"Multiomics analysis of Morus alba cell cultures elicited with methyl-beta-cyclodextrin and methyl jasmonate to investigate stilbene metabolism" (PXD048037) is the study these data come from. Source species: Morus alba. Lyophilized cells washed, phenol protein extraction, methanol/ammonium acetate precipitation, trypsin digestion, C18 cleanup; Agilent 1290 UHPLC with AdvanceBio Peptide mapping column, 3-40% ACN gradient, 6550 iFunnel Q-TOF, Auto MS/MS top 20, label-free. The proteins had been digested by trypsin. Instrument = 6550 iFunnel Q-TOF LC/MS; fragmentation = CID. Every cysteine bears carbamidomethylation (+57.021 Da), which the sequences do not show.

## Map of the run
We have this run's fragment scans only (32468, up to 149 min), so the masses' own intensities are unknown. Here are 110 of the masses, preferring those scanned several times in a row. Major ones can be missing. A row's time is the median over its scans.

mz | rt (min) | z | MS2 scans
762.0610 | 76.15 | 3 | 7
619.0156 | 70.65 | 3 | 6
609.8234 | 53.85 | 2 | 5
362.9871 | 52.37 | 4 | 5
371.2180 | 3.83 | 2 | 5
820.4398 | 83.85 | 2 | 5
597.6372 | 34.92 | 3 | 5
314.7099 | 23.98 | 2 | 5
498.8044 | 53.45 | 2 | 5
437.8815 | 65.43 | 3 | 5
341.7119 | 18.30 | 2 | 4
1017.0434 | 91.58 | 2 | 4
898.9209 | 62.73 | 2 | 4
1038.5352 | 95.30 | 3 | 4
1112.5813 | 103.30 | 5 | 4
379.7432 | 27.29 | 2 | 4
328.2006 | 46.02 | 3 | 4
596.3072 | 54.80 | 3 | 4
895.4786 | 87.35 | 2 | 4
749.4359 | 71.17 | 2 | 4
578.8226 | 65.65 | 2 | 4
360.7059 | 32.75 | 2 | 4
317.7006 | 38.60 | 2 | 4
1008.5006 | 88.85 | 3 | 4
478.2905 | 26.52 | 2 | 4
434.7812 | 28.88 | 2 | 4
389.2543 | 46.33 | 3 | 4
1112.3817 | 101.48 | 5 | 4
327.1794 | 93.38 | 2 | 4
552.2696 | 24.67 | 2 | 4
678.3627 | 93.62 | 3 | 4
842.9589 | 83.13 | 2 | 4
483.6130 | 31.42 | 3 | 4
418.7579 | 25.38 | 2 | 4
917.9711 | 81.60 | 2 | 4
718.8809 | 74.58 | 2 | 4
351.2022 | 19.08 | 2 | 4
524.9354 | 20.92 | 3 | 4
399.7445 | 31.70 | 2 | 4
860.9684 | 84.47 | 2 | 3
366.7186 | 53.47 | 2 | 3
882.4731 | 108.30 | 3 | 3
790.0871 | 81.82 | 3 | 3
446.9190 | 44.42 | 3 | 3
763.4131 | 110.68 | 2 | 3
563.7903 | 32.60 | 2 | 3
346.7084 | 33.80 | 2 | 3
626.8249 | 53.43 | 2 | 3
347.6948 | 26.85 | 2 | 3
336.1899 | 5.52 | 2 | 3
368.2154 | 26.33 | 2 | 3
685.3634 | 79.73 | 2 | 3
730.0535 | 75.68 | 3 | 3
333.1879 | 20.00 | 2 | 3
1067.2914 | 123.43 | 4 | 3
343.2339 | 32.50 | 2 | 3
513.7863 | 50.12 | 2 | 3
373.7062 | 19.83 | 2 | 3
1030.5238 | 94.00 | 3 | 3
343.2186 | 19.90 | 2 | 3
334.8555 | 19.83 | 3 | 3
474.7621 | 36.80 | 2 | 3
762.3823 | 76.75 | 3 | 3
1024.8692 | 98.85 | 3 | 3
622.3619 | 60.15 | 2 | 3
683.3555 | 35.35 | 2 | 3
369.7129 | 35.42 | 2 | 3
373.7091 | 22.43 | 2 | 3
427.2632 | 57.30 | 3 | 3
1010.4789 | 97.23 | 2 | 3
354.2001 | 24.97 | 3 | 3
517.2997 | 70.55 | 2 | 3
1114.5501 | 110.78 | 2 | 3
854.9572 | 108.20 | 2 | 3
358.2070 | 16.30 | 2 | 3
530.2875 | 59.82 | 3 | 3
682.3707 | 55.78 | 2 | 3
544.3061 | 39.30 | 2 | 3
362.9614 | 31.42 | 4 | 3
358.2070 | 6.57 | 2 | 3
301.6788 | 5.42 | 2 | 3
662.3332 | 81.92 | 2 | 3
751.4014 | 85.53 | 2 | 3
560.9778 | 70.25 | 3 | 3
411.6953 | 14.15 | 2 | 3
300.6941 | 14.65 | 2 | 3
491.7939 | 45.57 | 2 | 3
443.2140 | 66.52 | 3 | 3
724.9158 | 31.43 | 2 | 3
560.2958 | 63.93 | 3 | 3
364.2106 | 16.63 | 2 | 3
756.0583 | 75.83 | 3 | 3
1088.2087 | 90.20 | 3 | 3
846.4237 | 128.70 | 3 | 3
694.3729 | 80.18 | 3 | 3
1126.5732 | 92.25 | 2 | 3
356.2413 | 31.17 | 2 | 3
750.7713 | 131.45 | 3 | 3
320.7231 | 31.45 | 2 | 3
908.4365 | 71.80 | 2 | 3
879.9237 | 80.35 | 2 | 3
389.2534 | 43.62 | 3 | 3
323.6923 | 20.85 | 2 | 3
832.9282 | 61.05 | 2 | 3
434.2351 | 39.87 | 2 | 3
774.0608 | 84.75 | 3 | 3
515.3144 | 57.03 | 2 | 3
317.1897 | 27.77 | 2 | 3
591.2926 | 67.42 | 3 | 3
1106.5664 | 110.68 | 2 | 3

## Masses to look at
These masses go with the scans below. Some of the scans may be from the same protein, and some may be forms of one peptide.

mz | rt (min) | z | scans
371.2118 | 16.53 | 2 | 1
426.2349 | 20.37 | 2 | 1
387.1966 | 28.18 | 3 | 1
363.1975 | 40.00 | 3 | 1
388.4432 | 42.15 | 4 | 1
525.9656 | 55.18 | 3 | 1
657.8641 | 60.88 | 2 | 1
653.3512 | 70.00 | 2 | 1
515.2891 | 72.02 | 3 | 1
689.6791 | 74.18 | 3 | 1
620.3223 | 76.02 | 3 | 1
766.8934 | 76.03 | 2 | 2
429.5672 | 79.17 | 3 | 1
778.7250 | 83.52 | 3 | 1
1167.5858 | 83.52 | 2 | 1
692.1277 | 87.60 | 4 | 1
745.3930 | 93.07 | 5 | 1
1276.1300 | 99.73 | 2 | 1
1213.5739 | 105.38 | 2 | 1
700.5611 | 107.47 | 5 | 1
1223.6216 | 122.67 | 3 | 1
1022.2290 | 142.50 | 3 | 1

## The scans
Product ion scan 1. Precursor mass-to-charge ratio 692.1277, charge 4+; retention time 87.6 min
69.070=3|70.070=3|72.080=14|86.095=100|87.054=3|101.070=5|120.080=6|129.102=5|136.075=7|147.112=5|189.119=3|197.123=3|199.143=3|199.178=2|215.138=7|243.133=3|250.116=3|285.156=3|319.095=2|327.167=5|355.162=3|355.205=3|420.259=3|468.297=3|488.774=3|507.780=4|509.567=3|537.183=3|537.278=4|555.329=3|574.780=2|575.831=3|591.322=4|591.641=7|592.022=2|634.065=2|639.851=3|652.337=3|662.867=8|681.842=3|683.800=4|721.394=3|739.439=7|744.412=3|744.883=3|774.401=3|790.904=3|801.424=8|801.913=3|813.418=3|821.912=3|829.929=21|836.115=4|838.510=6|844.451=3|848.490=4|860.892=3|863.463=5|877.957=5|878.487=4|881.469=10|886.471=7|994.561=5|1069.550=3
Explained peaks:
ion	m/z
y1 +K	147.112
y3 +AH	355.205
y4 +L	468.297
y7 +ASL	739.439
y8 +V	838.510
y13^2	662.867
y15^2 +NY	801.424
y16^2 +G	829.929
y17^2 +I	886.471
y17^3	591.322
b2 +EL	243.133
b8	881.469
b9 +I	994.561
b12^2 +IGN	639.851
b13^2 +Y	721.394
y1-18	129.102
y17-17^2	877.957
b8-18	863.463
b9-18^2	488.774
b15-18^2	813.418
a2	215.138
internal IGN	285.156
immonium V	72.080
immonium L/I	86.095
immonium N	87.054
immonium Q	101.070
immonium Y	136.075
Possible peptides:
* ELQGKPDLIIGNYSDGNIVASLLAHK, probability 0.90
Source protein: Sucrose synthase (L484_019552, W9S3U8, Morus notabilis)

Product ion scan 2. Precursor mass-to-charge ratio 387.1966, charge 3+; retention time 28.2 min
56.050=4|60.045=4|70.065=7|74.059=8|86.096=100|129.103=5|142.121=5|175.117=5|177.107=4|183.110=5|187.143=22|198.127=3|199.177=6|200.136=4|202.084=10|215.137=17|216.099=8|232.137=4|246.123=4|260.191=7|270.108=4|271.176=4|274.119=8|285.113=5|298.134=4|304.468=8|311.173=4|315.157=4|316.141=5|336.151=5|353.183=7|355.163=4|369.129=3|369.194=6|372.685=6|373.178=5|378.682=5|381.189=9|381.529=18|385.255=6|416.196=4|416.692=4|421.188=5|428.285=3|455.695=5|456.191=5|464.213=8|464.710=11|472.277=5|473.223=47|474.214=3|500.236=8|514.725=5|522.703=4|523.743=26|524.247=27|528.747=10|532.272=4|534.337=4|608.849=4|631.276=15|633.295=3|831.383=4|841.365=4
Explained peaks:
ion	m/z
y1 +R	175.117
y2 +G	232.137
y3 +H	369.194
y4 +M	500.236
y5 +M	631.276
y5^2	316.141
y6^2 +L	372.685
y7 +S	831.383
y7^2	416.196
y8^2 +N	473.223
y9^2 +T	523.743
b2 +LT	215.137
y8-18^2	464.213
y8-17^2	464.710
b3-18	311.173
a2	187.143
parent-18^3	381.189
immonium S	60.045
immonium T	74.059
immonium L/I	86.096
y9^2 13C	524.247
Possible peptides:
* LTNSLMMHGR, probability 0.99
Source protein: 40S ribosomal protein S5 (L484_012437, W9RQK6, Morus notabilis)

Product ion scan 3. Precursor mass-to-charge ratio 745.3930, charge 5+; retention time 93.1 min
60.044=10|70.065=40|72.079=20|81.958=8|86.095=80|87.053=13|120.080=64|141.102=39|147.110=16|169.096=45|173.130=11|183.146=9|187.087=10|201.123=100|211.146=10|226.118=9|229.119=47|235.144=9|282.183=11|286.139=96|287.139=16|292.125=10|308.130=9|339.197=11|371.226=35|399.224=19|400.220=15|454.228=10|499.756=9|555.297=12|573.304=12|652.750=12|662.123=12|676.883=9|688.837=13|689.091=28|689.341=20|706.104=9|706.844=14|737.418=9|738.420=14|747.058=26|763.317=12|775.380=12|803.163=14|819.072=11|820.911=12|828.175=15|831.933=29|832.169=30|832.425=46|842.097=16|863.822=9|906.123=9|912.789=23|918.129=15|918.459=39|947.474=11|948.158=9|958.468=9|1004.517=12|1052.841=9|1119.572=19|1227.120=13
Explained peaks:
ion	m/z
y1 +K	147.110
y11^2	706.844
y12^2 +H	775.380
y18^2	1119.572
y20^2 +NT	1227.120
y21^3 +A	842.097
y23^3 +PM	918.129
b2 +DL	229.119
b3 +G	286.139
b4 +L	399.224
b8	737.418
a2	201.123
a4	371.226
internal PA-28	141.102
internal PA	169.096
internal LPA	282.183
internal PAIGFS	573.304
immonium S	60.044
immonium P	70.065
immonium L/I	86.095
immonium F	120.080
y23^3 13C	918.459
Possible peptides:
* DLGLPAIGFSPMANTPILLHDHNEFLNKDEYLK, probability 0.90
Source protein: Peptidase M20 dimerisation domain-containing protein (L484_002939, W9R3V0, Morus notabilis)

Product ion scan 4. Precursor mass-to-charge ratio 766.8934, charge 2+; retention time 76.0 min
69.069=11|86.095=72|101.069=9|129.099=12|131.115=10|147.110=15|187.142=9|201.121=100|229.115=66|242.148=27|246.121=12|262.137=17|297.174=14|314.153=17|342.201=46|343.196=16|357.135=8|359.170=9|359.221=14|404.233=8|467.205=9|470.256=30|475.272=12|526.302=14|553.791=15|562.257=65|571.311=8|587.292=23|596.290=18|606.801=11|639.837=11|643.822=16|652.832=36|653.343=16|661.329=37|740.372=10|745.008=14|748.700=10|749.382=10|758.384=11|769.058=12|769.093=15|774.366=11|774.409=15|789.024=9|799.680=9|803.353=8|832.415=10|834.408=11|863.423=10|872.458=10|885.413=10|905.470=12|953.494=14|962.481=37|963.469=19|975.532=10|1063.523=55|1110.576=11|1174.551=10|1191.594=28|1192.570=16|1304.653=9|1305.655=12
Explained peaks:
ion	m/z
y1 +K	147.110
y2 +D	262.137
y5 +GGW	562.257
y6 +V	661.329
y7 +I	774.409
y8 +M	905.470
y9 +G	962.481
y10 +T	1063.523
y11 +Q	1191.594
y11^2	596.290
y12 +L	1304.653
y12^2	652.832
b2 +DI	229.115
b3 +L	342.201
b4 +Q	470.256
b5 +T	571.311
b8 +GMI	872.458
y11-17	1174.551
y11-18^2	587.292
y12-18^2	643.822
b9-18	953.494
a2	201.121
parent-17^2	758.384
internal LQ	242.148
internal LQT	343.196
immonium L/I	86.095
immonium Q	101.069
y12 13C	1305.655
Possible peptides:
* DILQTGMIVGGWDK, probability 0.99
Source protein: Proteasome subunit beta (L484_019878, W9S9W3, Morus notabilis)

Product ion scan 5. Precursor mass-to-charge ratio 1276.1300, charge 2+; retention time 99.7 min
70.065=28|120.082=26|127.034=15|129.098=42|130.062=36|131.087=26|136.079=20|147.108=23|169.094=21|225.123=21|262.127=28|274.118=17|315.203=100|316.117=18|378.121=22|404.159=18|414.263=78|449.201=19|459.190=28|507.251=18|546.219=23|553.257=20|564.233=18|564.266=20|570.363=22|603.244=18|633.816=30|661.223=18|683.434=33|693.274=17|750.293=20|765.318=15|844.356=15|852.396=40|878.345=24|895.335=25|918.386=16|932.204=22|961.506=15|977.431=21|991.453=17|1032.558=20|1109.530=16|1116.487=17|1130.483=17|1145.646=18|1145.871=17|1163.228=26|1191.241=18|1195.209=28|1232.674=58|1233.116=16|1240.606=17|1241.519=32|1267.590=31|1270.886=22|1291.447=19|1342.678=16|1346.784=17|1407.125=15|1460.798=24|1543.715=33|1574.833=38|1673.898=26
Explained peaks:
ion	m/z
y3 +PAK	315.203
y4 +V	414.263
y6 +GV	570.363
y7 +I	683.434
y10 +ADY	1032.558
y11 +L	1145.646
y12 +S	1232.674
y14 +DI	1460.798
y15 +N	1574.833
y16 +V	1673.898
b2 +WS	274.118
b6	750.293
b7 +Q	878.345
b8 +V	977.431
internal DYIG	449.201
immonium P	70.065
immonium F	120.082
Possible peptides:
* WSFDDVQVNDISLADYIGVVPAK, probability 0.90
Source protein: 40S ribosomal protein S5 (L484_012437, W9RQK6, Morus notabilis)

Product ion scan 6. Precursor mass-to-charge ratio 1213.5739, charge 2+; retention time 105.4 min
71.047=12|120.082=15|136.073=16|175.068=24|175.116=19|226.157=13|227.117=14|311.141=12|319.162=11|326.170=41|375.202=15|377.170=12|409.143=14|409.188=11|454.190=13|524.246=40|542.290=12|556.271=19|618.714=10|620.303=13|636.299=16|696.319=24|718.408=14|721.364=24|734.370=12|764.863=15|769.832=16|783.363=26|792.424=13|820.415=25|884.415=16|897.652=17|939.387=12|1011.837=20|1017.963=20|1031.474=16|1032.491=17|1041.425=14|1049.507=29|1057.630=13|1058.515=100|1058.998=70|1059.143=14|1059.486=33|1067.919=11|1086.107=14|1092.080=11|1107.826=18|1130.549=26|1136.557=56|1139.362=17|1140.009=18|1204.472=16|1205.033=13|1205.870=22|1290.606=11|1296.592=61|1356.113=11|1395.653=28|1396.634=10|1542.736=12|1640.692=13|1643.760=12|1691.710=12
Explained peaks:
ion	m/z
y1 +R	175.116
y4 +FSD	524.246
y6 +TA	696.319
y10	1136.557
y11 +C	1296.592
y12 +V	1395.653
y13 +F	1542.736
y14 +T	1643.760
y18^2	1058.515
b2 +FY	311.141
b5 +PLD	636.299
b6 +F	783.363
b7 +T	884.415
b8 +F	1031.474
b9 +V	1130.549
b10 +C	1290.606
y18-18^2	1049.507
internal PLD	326.170
immonium F	120.082
immonium Y	136.073
Possible peptides:
* FYPLDFTFVCPTEITAFSDR, probability 0.99
Source protein: thioredoxin-dependent peroxiredoxin (L484_018842, W9S0A5, Morus notabilis)

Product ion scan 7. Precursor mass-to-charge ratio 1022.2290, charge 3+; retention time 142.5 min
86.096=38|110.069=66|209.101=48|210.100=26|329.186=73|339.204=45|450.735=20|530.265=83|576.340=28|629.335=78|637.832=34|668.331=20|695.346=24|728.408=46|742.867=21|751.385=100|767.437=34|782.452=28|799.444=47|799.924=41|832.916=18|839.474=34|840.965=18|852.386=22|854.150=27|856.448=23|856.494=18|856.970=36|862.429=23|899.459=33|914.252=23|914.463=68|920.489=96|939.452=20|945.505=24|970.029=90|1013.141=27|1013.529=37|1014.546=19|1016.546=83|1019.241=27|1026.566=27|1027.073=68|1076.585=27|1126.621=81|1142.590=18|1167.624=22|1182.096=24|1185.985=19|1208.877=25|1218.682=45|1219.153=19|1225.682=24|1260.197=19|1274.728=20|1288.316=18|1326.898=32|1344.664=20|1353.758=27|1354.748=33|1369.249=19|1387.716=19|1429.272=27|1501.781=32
Explained peaks:
ion	m/z
y5	530.265
y6 +V	629.335
y7 +V	728.408
y8 +A	799.444
y9 +D	914.463
y10 +V	1013.529
y11 +I	1126.621
y12 +V	1225.682
y13 +Q	1353.758
y15^2 +PI	782.452
y16^2 +N	839.474
b2 +HA	209.101
b6	695.346
b8 +HL	945.505
b11^2 +LTD	637.832
b12 +L	1387.716
b13 +N	1501.781
b13^2	751.385
b14^2 +P	799.924
b15^2 +I	856.448
b16^2 +Q	920.489
b17^2 +V	970.029
b18^2 +I	1026.566
b22^2	1218.682
y25-17^2	1354.748
b13-17^2	742.867
parent-17^3	1016.546
internal PIQ	339.204
immonium L/I	86.096
immonium H	110.069
Possible peptides:
* HAMEIIHLLTDLNPIQVIVDAVVNSGPR, probability 0.99
Source protein: 40S ribosomal protein S5 (L484_012437, W9RQK6, Morus notabilis)

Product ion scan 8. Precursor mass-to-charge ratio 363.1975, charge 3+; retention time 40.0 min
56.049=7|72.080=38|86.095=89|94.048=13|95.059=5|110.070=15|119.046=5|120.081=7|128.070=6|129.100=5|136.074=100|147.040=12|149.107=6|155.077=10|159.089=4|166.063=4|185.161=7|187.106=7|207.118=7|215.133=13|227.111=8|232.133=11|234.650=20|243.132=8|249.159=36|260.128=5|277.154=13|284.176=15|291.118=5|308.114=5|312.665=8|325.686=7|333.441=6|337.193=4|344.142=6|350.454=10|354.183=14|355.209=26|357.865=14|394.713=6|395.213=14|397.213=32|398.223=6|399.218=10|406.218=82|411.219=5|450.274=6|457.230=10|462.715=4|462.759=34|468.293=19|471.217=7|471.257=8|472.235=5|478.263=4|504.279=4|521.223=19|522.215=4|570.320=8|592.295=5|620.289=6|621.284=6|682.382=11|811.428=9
Explained peaks: nothing assigned
Possible peptides: unknown

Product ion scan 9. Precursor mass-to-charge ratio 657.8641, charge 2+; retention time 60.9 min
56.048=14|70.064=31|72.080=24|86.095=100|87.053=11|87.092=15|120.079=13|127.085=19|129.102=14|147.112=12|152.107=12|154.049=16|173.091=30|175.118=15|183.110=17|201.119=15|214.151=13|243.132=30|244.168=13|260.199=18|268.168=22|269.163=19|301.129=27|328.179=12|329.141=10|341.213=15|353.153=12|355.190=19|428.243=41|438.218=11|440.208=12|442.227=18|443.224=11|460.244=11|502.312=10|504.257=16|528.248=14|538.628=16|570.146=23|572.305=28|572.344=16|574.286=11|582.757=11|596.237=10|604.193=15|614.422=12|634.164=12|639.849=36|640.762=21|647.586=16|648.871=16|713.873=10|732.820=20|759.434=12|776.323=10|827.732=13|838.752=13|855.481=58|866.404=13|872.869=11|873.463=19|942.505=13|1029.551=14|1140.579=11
Explained peaks:
ion	m/z
y1 +R	175.118
y5	572.344
y7 +PW	855.481
y7^2	428.243
y8 +S	942.505
y9 +S	1029.551
b2 +AT	173.091
b5 +LSS	460.244
b11	1140.579
b3-18	268.168
b4-18	355.190
b5-18	442.227
immonium P	70.064
immonium V	72.080
immonium L/I	86.095
Possible peptides:
* ATLSSPWAQVVR, probability 0.99
Source protein: La-related protein 1B (L484_016028, W9RMM6, Morus notabilis)

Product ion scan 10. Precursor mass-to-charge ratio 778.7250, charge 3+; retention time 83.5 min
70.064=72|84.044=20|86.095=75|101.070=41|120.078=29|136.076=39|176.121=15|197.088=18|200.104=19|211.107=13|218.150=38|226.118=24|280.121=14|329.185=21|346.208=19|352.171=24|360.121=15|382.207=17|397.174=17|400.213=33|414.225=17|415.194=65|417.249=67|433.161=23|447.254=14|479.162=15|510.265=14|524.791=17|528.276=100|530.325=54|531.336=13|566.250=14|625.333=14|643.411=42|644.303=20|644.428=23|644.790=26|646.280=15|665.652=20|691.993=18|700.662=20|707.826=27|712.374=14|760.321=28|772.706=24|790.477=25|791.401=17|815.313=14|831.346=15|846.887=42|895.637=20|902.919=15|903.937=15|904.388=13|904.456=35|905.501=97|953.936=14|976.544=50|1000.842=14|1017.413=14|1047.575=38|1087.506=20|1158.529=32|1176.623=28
Explained peaks:
ion	m/z
y2 +AK	218.150
y3 +Q	346.208
y4 +A	417.249
y5 +L	530.325
y6 +I	643.411
y7 +F	790.477
y8 +D	905.501
y9 +A	976.544
y10 +A	1047.575
y11 +E	1176.623
y17^2	903.937
b3 +INT	329.185
b4 +A	400.213
b5 +Q	528.276
b6 +P	625.333
b7 +S	712.374
b10 +PDY	1087.506
b11 +A	1158.529
b2-17	211.107
b4-18	382.207
b5-18	510.265
b8-18	791.401
internal AQ	200.104
internal QP	226.118
internal NTAQ	415.194
immonium P	70.064
immonium E-18	84.044
immonium L/I	86.095
immonium Q	101.070
immonium F	120.078
immonium Y	136.076
Possible peptides:
* INTAQPSPDYAEAADFILAQAK, probability 0.99
Source protein: Peptidase M20 dimerisation domain-containing protein (L484_002939, W9R3V0, Morus notabilis)

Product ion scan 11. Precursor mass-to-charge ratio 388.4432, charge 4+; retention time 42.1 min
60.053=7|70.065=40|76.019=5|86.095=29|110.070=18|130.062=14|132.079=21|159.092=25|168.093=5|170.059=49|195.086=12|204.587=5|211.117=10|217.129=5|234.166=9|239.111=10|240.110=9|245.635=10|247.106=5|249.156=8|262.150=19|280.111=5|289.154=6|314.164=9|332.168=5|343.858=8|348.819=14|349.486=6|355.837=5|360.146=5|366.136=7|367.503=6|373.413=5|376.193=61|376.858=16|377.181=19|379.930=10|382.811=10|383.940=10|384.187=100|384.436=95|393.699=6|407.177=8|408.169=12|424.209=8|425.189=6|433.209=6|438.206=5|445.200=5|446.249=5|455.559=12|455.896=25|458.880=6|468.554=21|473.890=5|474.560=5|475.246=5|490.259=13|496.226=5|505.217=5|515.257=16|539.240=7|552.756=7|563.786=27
Explained peaks:
ion	m/z
y2 +SR	262.150
y3 +D	377.181
y4 +L	490.259
y4^2	245.635
y5^2 +H	314.164
y9^2	515.257
y10^2 +P	563.786
y10^3	376.193
y12^3 +TH	455.559
b3 +WTH	425.189
y3-17	360.146
b3-18	407.177
parent-18^4	383.940
parent-17^4	384.187
immonium P	70.065
immonium L/I	86.095
immonium H	110.070
immonium W	159.092
parent-17^4 13C	384.436
Possible peptides:
* WTHPPFSAHLDSR, probability 0.99
Source protein: Peptidase M20 dimerisation domain-containing protein (L484_002939, W9R3V0, Morus notabilis)

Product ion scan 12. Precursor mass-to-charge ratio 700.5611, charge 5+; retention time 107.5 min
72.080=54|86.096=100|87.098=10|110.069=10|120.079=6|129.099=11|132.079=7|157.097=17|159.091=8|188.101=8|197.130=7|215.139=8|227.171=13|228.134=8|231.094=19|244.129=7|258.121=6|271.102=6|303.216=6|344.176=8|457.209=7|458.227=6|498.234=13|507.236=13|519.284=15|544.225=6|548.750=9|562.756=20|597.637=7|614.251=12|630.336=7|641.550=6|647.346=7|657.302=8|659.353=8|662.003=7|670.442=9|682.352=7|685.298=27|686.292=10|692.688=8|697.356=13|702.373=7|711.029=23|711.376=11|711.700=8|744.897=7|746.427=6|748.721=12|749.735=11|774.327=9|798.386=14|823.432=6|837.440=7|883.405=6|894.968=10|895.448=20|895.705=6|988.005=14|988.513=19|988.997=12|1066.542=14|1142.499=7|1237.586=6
Explained peaks:
ion	m/z
y2 +RK	303.216
y4 +TD	519.284
y5 +Q	647.346
y6 +V	746.427
y14^2	837.440
y15^2 +D	894.968
y17^2 +SV	988.005
y19^3 +GV	711.029
y20^3 +L	748.721
b5	614.251
b6 +A	685.298
b7 +L	798.386
b9^2 +NT	507.236
b10 +E	1142.499
b9-18^2	498.234
b10-18^2	562.756
b11-18	1237.586
a6	657.302
internal GV	157.097
internal LN	228.134
internal GVS	244.129
internal LNTE	458.227
immonium V	72.080
immonium L/I	86.096
immonium H	110.069
immonium F	120.079
immonium W	159.091
immonium L/I 13C	87.098
y17^2 13C	988.513
Possible peptides:
* HEEFAALNTEILGVSVDSVFSHLAWVQTDRK, probability 0.90
Source protein: thioredoxin-dependent peroxiredoxin (L484_018842, W9S0A5, Morus notabilis)

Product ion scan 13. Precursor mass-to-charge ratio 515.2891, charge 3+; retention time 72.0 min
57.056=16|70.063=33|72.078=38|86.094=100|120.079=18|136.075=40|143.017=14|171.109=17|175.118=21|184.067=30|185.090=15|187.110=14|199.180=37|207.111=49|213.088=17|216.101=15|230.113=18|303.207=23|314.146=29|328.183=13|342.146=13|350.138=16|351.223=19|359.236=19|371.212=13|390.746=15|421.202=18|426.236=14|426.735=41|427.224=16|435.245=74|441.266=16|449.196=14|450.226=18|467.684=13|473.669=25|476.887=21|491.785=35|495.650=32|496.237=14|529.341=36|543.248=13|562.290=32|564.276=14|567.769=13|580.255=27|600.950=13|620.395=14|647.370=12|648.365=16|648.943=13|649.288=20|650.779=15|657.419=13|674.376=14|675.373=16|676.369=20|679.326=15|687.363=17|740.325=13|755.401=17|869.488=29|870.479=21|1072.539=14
Explained peaks:
ion	m/z
y1 +R	175.118
y3 +AL	359.236
y5 +GI	529.341
y8 +PDQ	869.488
y8^2	435.245
y9^2 +I	491.785
b3 +AYD	350.138
b4 +V	449.196
b5 +L	562.290
b6 +I	675.373
b10	1072.539
y7-17	755.401
y8-18^2	426.236
y8-17^2	426.735
a2	207.111
internal PD-28	185.090
internal PD	213.088
immonium P	70.063
immonium V	72.078
immonium L/I	86.094
immonium Y	136.075
Possible peptides:
* AYDVLIPDQGIALR, probability 0.99
Source protein: thioredoxin-dependent peroxiredoxin (L484_018842, W9S0A5, Morus notabilis)

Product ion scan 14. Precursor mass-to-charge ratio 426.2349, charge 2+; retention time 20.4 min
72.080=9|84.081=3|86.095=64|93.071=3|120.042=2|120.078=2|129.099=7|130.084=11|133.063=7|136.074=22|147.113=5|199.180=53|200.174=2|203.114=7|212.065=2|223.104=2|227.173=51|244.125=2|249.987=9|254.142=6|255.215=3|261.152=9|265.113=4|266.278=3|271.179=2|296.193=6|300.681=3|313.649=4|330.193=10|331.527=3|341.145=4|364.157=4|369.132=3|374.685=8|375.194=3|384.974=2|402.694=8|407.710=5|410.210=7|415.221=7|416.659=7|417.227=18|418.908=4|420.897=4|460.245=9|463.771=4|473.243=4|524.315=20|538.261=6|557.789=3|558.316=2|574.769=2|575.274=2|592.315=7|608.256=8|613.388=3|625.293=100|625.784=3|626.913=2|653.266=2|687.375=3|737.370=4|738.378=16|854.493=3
Explained peaks:
ion	m/z
y1 +K	147.113
y2 +N	261.152
y3 +N	375.194
y4 +Y	538.261
y5 +S	625.293
y6 +L	738.378
b2 +LL	227.173
y1-17	130.084
y2-17	244.125
b3-18	296.193
a2	199.180
parent-18^2	417.227
immonium K-17	84.081
immonium L/I	86.095
immonium Y	136.074
Possible peptides:
* LLSYNNK, probability 0.99
Source protein: Proteasome subunit beta (L484_019878, W9S9W3, Morus notabilis)

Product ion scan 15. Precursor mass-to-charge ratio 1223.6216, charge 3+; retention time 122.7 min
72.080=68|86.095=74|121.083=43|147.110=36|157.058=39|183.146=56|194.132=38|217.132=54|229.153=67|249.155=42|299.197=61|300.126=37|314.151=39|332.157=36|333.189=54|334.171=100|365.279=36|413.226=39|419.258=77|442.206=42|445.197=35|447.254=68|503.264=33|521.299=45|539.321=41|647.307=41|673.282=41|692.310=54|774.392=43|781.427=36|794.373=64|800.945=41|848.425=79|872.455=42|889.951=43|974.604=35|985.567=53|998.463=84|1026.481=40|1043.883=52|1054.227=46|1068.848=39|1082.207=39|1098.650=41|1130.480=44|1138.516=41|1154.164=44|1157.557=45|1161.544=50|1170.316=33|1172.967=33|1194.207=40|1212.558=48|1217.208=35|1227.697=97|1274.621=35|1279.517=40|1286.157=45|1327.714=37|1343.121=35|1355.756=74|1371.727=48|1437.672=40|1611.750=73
Explained peaks:
ion	m/z
y1 +K	147.110
y2 +W	333.189
y5 +DQA	647.307
y6 +F	794.373
y8 +GF	998.463
y9 +Y	1161.544
y10 +L	1274.621
y11 +Y	1437.672
y13 +SS	1611.750
y21^2	1157.557
b3 +IYG	334.171
b4 +I	447.254
b10	985.567
b11 +I	1098.650
b12 +E	1227.697
b13 +Q	1355.756
y19-18^2	1026.481
y22-18^2	1212.558
a2	249.155
internal PFS	332.157
immonium L/I	86.095
Possible peptides:
* IYGIPLGGTIIEQPFSIGGSGSSYLYGFFDQAWK, probability 0.90
Source protein: Proteasome subunit beta (L484_019878, W9S9W3, Morus notabilis)

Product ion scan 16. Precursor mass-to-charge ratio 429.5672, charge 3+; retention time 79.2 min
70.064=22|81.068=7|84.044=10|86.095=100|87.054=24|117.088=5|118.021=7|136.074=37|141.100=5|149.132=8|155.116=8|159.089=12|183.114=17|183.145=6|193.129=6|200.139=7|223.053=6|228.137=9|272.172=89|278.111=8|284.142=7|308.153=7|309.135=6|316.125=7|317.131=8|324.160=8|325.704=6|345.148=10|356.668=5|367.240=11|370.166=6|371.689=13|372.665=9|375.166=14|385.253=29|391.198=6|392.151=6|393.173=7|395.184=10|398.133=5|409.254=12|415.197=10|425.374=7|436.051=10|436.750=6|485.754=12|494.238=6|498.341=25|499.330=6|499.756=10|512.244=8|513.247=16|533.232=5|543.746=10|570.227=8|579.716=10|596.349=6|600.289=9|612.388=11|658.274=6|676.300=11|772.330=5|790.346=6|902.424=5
Explained peaks:
ion	m/z
y2 +PR	272.172
y3 +L	385.253
y3^2	193.129
y4 +L	498.341
y5 +N	612.388
y7^2 +PY	436.750
b2 +WE	316.125
b3 +V	415.197
b4 +P	512.244
b7 +YNL	902.424
y3-18	367.240
b4-18	494.238
b6-17	772.330
internal YN	278.111
internal PYN	375.166
internal YNL	391.198
immonium P	70.064
immonium E-18	84.044
immonium L/I	86.095
immonium N	87.054
immonium Y	136.074
immonium W	159.089
Possible peptides:
* WEVPYNLLPR, probability 0.99
Source protein: alpha-D-xyloside xylohydrolase (L484_014667, W9SB70, Morus notabilis)

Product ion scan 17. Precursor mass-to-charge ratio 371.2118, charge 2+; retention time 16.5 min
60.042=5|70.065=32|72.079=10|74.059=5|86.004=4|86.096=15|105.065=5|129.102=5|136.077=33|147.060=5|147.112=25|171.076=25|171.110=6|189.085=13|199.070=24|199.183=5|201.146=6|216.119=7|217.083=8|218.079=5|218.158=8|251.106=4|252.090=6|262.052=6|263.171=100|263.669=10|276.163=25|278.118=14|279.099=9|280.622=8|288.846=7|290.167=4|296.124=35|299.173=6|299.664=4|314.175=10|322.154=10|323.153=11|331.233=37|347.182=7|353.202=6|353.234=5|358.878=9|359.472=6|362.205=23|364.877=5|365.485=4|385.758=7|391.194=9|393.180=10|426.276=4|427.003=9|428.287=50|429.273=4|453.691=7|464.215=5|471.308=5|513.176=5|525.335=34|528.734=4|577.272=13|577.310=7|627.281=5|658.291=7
Explained peaks:
ion	m/z
y1 +K	147.112
y3 +AL	331.233
y4 +P	428.287
y5 +P	525.335
y5^2	263.171
b2 +ES	217.083
y1-18	129.102
b2-18	199.070
b3-18	296.124
b4-18	393.180
b5-18	464.215
a2	189.085
parent-18^2	362.205
immonium P	70.065
immonium L/I	86.096
Possible peptides:
* ESPPALK, probability 0.80
Source protein: alpha-D-xyloside xylohydrolase (L484_014667, W9SB70, Morus notabilis), if the peptide is right

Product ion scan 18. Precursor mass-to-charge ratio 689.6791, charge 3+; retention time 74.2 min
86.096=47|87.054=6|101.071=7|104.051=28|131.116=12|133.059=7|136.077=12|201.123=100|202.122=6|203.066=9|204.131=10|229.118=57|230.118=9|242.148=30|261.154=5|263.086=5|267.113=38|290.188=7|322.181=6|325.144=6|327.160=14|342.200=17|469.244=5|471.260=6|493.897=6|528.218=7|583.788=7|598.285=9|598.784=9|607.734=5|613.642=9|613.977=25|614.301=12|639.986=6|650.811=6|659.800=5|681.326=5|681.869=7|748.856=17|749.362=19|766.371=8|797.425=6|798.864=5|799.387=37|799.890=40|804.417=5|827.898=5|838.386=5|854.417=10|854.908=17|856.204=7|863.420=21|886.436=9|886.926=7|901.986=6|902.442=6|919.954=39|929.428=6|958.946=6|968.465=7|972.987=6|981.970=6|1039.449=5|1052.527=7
Relative to scan 4, this peptide measures about 534.24 Da heavier. Recurring here: scan 4's b2 and b3. Shifted by that mass, divided by the ion's charge: scan 4's y11^2 to 863.420 (y16^2 here), y12^2 to 919.954 (y17^2 here).
Explained peaks:
ion	m/z
y2 +GK	204.131
y3 +G	261.154
y11^2	598.285
y14^2 +GMI	748.856
y15^2 +T	799.387
y16^2 +Q	863.420
y17^2 +L	919.954
b2 +DI	229.118
b3 +L	342.200
y16-18^2	854.417
y16-17^2	854.908
b14-17^2	749.362
a2	201.123
internal LQ	242.148
immonium L/I	86.096
immonium Q	101.071
immonium M	104.051
immonium Y	136.077
y11^2 13C	598.784
y15^2 13C	799.890
Possible peptides:
* DILQTGMIVGGWDKYEGGK, probability 0.90
Source protein: Proteasome subunit beta (L484_019878, W9S9W3, Morus notabilis)

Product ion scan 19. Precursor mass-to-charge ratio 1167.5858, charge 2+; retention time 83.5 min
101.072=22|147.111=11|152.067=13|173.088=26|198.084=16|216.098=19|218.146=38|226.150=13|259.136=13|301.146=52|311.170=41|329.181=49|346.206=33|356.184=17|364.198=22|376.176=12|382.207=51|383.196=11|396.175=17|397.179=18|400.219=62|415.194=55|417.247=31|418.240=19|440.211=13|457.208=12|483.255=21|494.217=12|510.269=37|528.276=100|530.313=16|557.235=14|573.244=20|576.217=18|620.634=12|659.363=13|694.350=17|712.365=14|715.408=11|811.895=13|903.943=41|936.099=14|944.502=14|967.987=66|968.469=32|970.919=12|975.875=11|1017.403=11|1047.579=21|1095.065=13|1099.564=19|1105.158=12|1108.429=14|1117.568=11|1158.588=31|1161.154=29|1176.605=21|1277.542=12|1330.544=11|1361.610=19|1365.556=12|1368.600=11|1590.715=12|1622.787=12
The same neutral mass as scan 10, at another charge and at about the same time. The peaks in common include that scan's b5, b7, y2, y3, y4, y10, y11 and y17^2.
Explained peaks:
ion	m/z
y1 +K	147.111
y2 +A	218.146
y3 +Q	346.206
y4 +A	417.247
y10	1047.579
y11 +E	1176.605
y15	1622.787
y15^2	811.895
y17^2 +PS	903.943
y18^2 +Q	967.987
b3 +INT	329.181
b4 +A	400.219
b5 +Q	528.276
b7 +PS	712.365
b3-18	311.170
b4-18	382.207
b4-17	383.196
b5-18	510.269
b7-18	694.350
parent-18^2	1158.588
internal NT-18	198.084
internal NT	216.098
internal NTAQ	415.194
immonium Q	101.072
Possible peptides:
* INTAQPSPDYAEAADFILAQAK, probability 0.90
Source protein: Peptidase M20 dimerisation domain-containing protein (L484_002939, W9R3V0, Morus notabilis)

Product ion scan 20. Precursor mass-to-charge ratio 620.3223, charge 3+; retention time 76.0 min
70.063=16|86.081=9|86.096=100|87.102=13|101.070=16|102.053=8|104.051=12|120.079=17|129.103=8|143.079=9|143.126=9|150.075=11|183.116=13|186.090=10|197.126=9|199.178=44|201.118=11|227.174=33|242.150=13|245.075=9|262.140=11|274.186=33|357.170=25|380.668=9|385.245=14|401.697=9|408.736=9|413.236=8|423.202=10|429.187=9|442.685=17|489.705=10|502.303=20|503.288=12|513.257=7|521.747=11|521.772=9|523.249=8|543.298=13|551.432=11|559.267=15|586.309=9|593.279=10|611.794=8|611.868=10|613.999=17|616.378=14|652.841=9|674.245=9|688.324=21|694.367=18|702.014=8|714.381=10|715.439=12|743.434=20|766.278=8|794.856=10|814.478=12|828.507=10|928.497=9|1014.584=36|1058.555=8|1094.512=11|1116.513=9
Explained peaks:
ion	m/z
y2 +VR	274.186
y4 +ID	502.303
y6 +QL	743.434
y7 +A	814.478
y9 +DE	1058.555
y10^2 +I	586.309
b2 +IQ	242.150
b3 +D	357.170
b6 +PSF	688.324
b10	1116.513
y12-18^2	694.367
b5-18	523.249
immonium P	70.063
immonium L/I	86.096
immonium Q	101.070
immonium E	102.053
immonium F	120.079
Possible peptides:
* IQDPSFIDEAQLIDVR, probability 0.99
Source protein: Chaperone surA (L484_004376, W9RAX5, Morus notabilis)

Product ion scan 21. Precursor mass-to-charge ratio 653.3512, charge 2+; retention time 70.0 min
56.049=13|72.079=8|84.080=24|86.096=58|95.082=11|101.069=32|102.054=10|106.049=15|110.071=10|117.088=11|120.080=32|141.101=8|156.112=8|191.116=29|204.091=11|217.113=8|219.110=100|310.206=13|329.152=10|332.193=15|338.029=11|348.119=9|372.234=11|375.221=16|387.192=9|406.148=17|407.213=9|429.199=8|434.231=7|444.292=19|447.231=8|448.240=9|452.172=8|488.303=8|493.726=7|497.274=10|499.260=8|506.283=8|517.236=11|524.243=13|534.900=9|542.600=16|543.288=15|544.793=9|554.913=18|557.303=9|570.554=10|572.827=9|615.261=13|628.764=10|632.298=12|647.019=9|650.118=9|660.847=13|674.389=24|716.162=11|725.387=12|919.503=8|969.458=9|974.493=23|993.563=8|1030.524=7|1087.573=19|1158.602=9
Explained peaks:
ion	m/z
y3 +VEK	375.221
y4 +I	488.303
y5 +W	674.389
y8 +DNA	974.493
y9 +L	1087.573
y10 +A	1158.602
b2 +FA	219.110
b3 +L	332.193
b6 +DNA	632.298
b9 +WIV	1030.524
b6-17	615.261
a2	191.116
immonium V	72.079
immonium K-17	84.080
immonium L/I	86.096
immonium E	102.054
immonium F	120.080
Possible peptides:
* FALDNAWIVEK, probability 0.90
Source protein: alpha-D-xyloside xylohydrolase (L484_014667, W9SB70, Morus notabilis)

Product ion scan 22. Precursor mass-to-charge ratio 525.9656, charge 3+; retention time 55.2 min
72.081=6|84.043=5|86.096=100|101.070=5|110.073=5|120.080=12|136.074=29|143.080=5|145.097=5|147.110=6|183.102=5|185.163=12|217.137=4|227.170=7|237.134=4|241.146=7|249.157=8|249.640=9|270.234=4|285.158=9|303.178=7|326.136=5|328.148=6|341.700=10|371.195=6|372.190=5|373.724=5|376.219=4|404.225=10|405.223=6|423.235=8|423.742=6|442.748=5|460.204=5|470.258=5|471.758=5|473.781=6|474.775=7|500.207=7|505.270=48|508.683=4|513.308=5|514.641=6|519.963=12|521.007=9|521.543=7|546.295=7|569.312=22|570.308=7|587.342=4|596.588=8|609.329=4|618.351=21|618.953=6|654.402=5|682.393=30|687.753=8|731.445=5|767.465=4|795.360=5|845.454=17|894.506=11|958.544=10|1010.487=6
Explained peaks:
ion	m/z
y3 +GAR	303.178
y4 +T	404.225
y5 +T	505.270
y6 +L	618.351
y7 +L	731.445
y8 +Y	894.506
b4^2	249.640
b5 +A	569.312
b5^2	285.158
b6 +I	682.393
b6^2	341.700
b7 +Y	845.454
b7^2	423.235
b8 +L	958.544
b2-17^2	120.080
a6	654.402
parent-18^3	519.963
immonium V	72.081
immonium Q-17	84.043
immonium L/I	86.096
immonium Q	101.070
immonium Y	136.074
Possible peptides:
* RVNQAIYLLTTGAR, probability 0.90
Source protein: 40S ribosomal protein S5 (L484_012437, W9RQK6, Morus notabilis)

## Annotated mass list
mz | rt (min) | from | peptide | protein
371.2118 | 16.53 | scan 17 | ESPPALK (uncertain) | alpha-D-xyloside xylohydrolase (W9SB70), if the peptide is right
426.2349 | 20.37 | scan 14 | LLSYNNK | Proteasome subunit beta (W9S9W3)
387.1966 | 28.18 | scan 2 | LTNSLMMHGR | 40S ribosomal protein S5 (W9RQK6)
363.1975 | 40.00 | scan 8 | not assigned | -
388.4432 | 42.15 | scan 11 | WTHPPFSAHLDSR | Peptidase M20 dimerisation domain-containing protein (W9R3V0)
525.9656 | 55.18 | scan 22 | RVNQAIYLLTTGAR | 40S ribosomal protein S5 (W9RQK6)
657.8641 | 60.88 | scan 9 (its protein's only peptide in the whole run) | ATLSSPWAQVVR | La-related protein 1B (W9RMM6) (rests on one peptide)
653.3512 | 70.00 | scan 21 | FALDNAWIVEK | alpha-D-xyloside xylohydrolase (W9SB70)
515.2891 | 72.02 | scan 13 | AYDVLIPDQGIALR | thioredoxin-dependent peroxiredoxin (W9S0A5)
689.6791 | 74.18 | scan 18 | DILQTGMIVGGWDKYEGGK | Proteasome subunit beta (W9S9W3)
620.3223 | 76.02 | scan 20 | IQDPSFIDEAQLIDVR | Chaperone surA (W9RAX5)
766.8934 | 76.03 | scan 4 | DILQTGMIVGGWDK | Proteasome subunit beta (W9S9W3)
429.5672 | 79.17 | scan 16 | WEVPYNLLPR | alpha-D-xyloside xylohydrolase (W9SB70)
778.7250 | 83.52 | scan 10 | INTAQPSPDYAEAADFILAQAK | Peptidase M20 dimerisation domain-containing protein (W9R3V0)
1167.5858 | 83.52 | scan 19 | INTAQPSPDYAEAADFILAQAK | Peptidase M20 dimerisation domain-containing protein (W9R3V0)
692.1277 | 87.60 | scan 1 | ELQGKPDLIIGNYSDGNIVASLLAHK | Sucrose synthase (W9S3U8)
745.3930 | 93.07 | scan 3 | DLGLPAIGFSPMANTPILLHDHNEFLNKDEYLK | Peptidase M20 dimerisation domain-containing protein (W9R3V0)
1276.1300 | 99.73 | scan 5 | WSFDDVQVNDISLADYIGVVPAK | 40S ribosomal protein S5 (W9RQK6)
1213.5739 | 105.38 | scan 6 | FYPLDFTFVCPTEITAFSDR | thioredoxin-dependent peroxiredoxin (W9S0A5)
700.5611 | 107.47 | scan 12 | HEEFAALNTEILGVSVDSVFSHLAWVQTDRK | thioredoxin-dependent peroxiredoxin (W9S0A5)
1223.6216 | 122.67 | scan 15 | IYGIPLGGTIIEQPFSIGGSGSSYLYGFFDQAWK | Proteasome subunit beta (W9S9W3)
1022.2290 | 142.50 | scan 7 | HAMEIIHLLTDLNPIQVIVDAVVNSGPR | 40S ribosomal protein S5 (W9RQK6)

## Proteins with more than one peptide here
- Scans 2, 5, 7 and 22: 4 peptides of 40S ribosomal protein S5 (L484_012437, W9RQK6, Morus notabilis). These scans cover residues 22-44, 72-81, 95-122 and 146-159 of its 204 residues.
- Scans 3, 10, 11 and 19: 3 peptides of Peptidase M20 dimerisation domain-containing protein (L484_002939, W9R3V0, Morus notabilis). These scans cover residues 46-67, 115-127 and 409-441 of its 469 residues.
- Scans 4, 14, 15 and 18: 4 peptides of Proteasome subunit beta (L484_019878, W9S9W3, Morus notabilis). These scans cover residues 101-160 of its 245 residues.
- Scans 6, 12 and 13: 3 peptides of thioredoxin-dependent peroxiredoxin (L484_018842, W9S0A5, Morus notabilis). These scans cover residues 107-157 and 179-192 of its 263 residues.
- Scans 16 and 21: 2 peptides of alpha-D-xyloside xylohydrolase (L484_014667, W9SB70, Morus notabilis). These scans cover residues 95-104 and 846-856 of its 932 residues. Scan 17 may belong here too.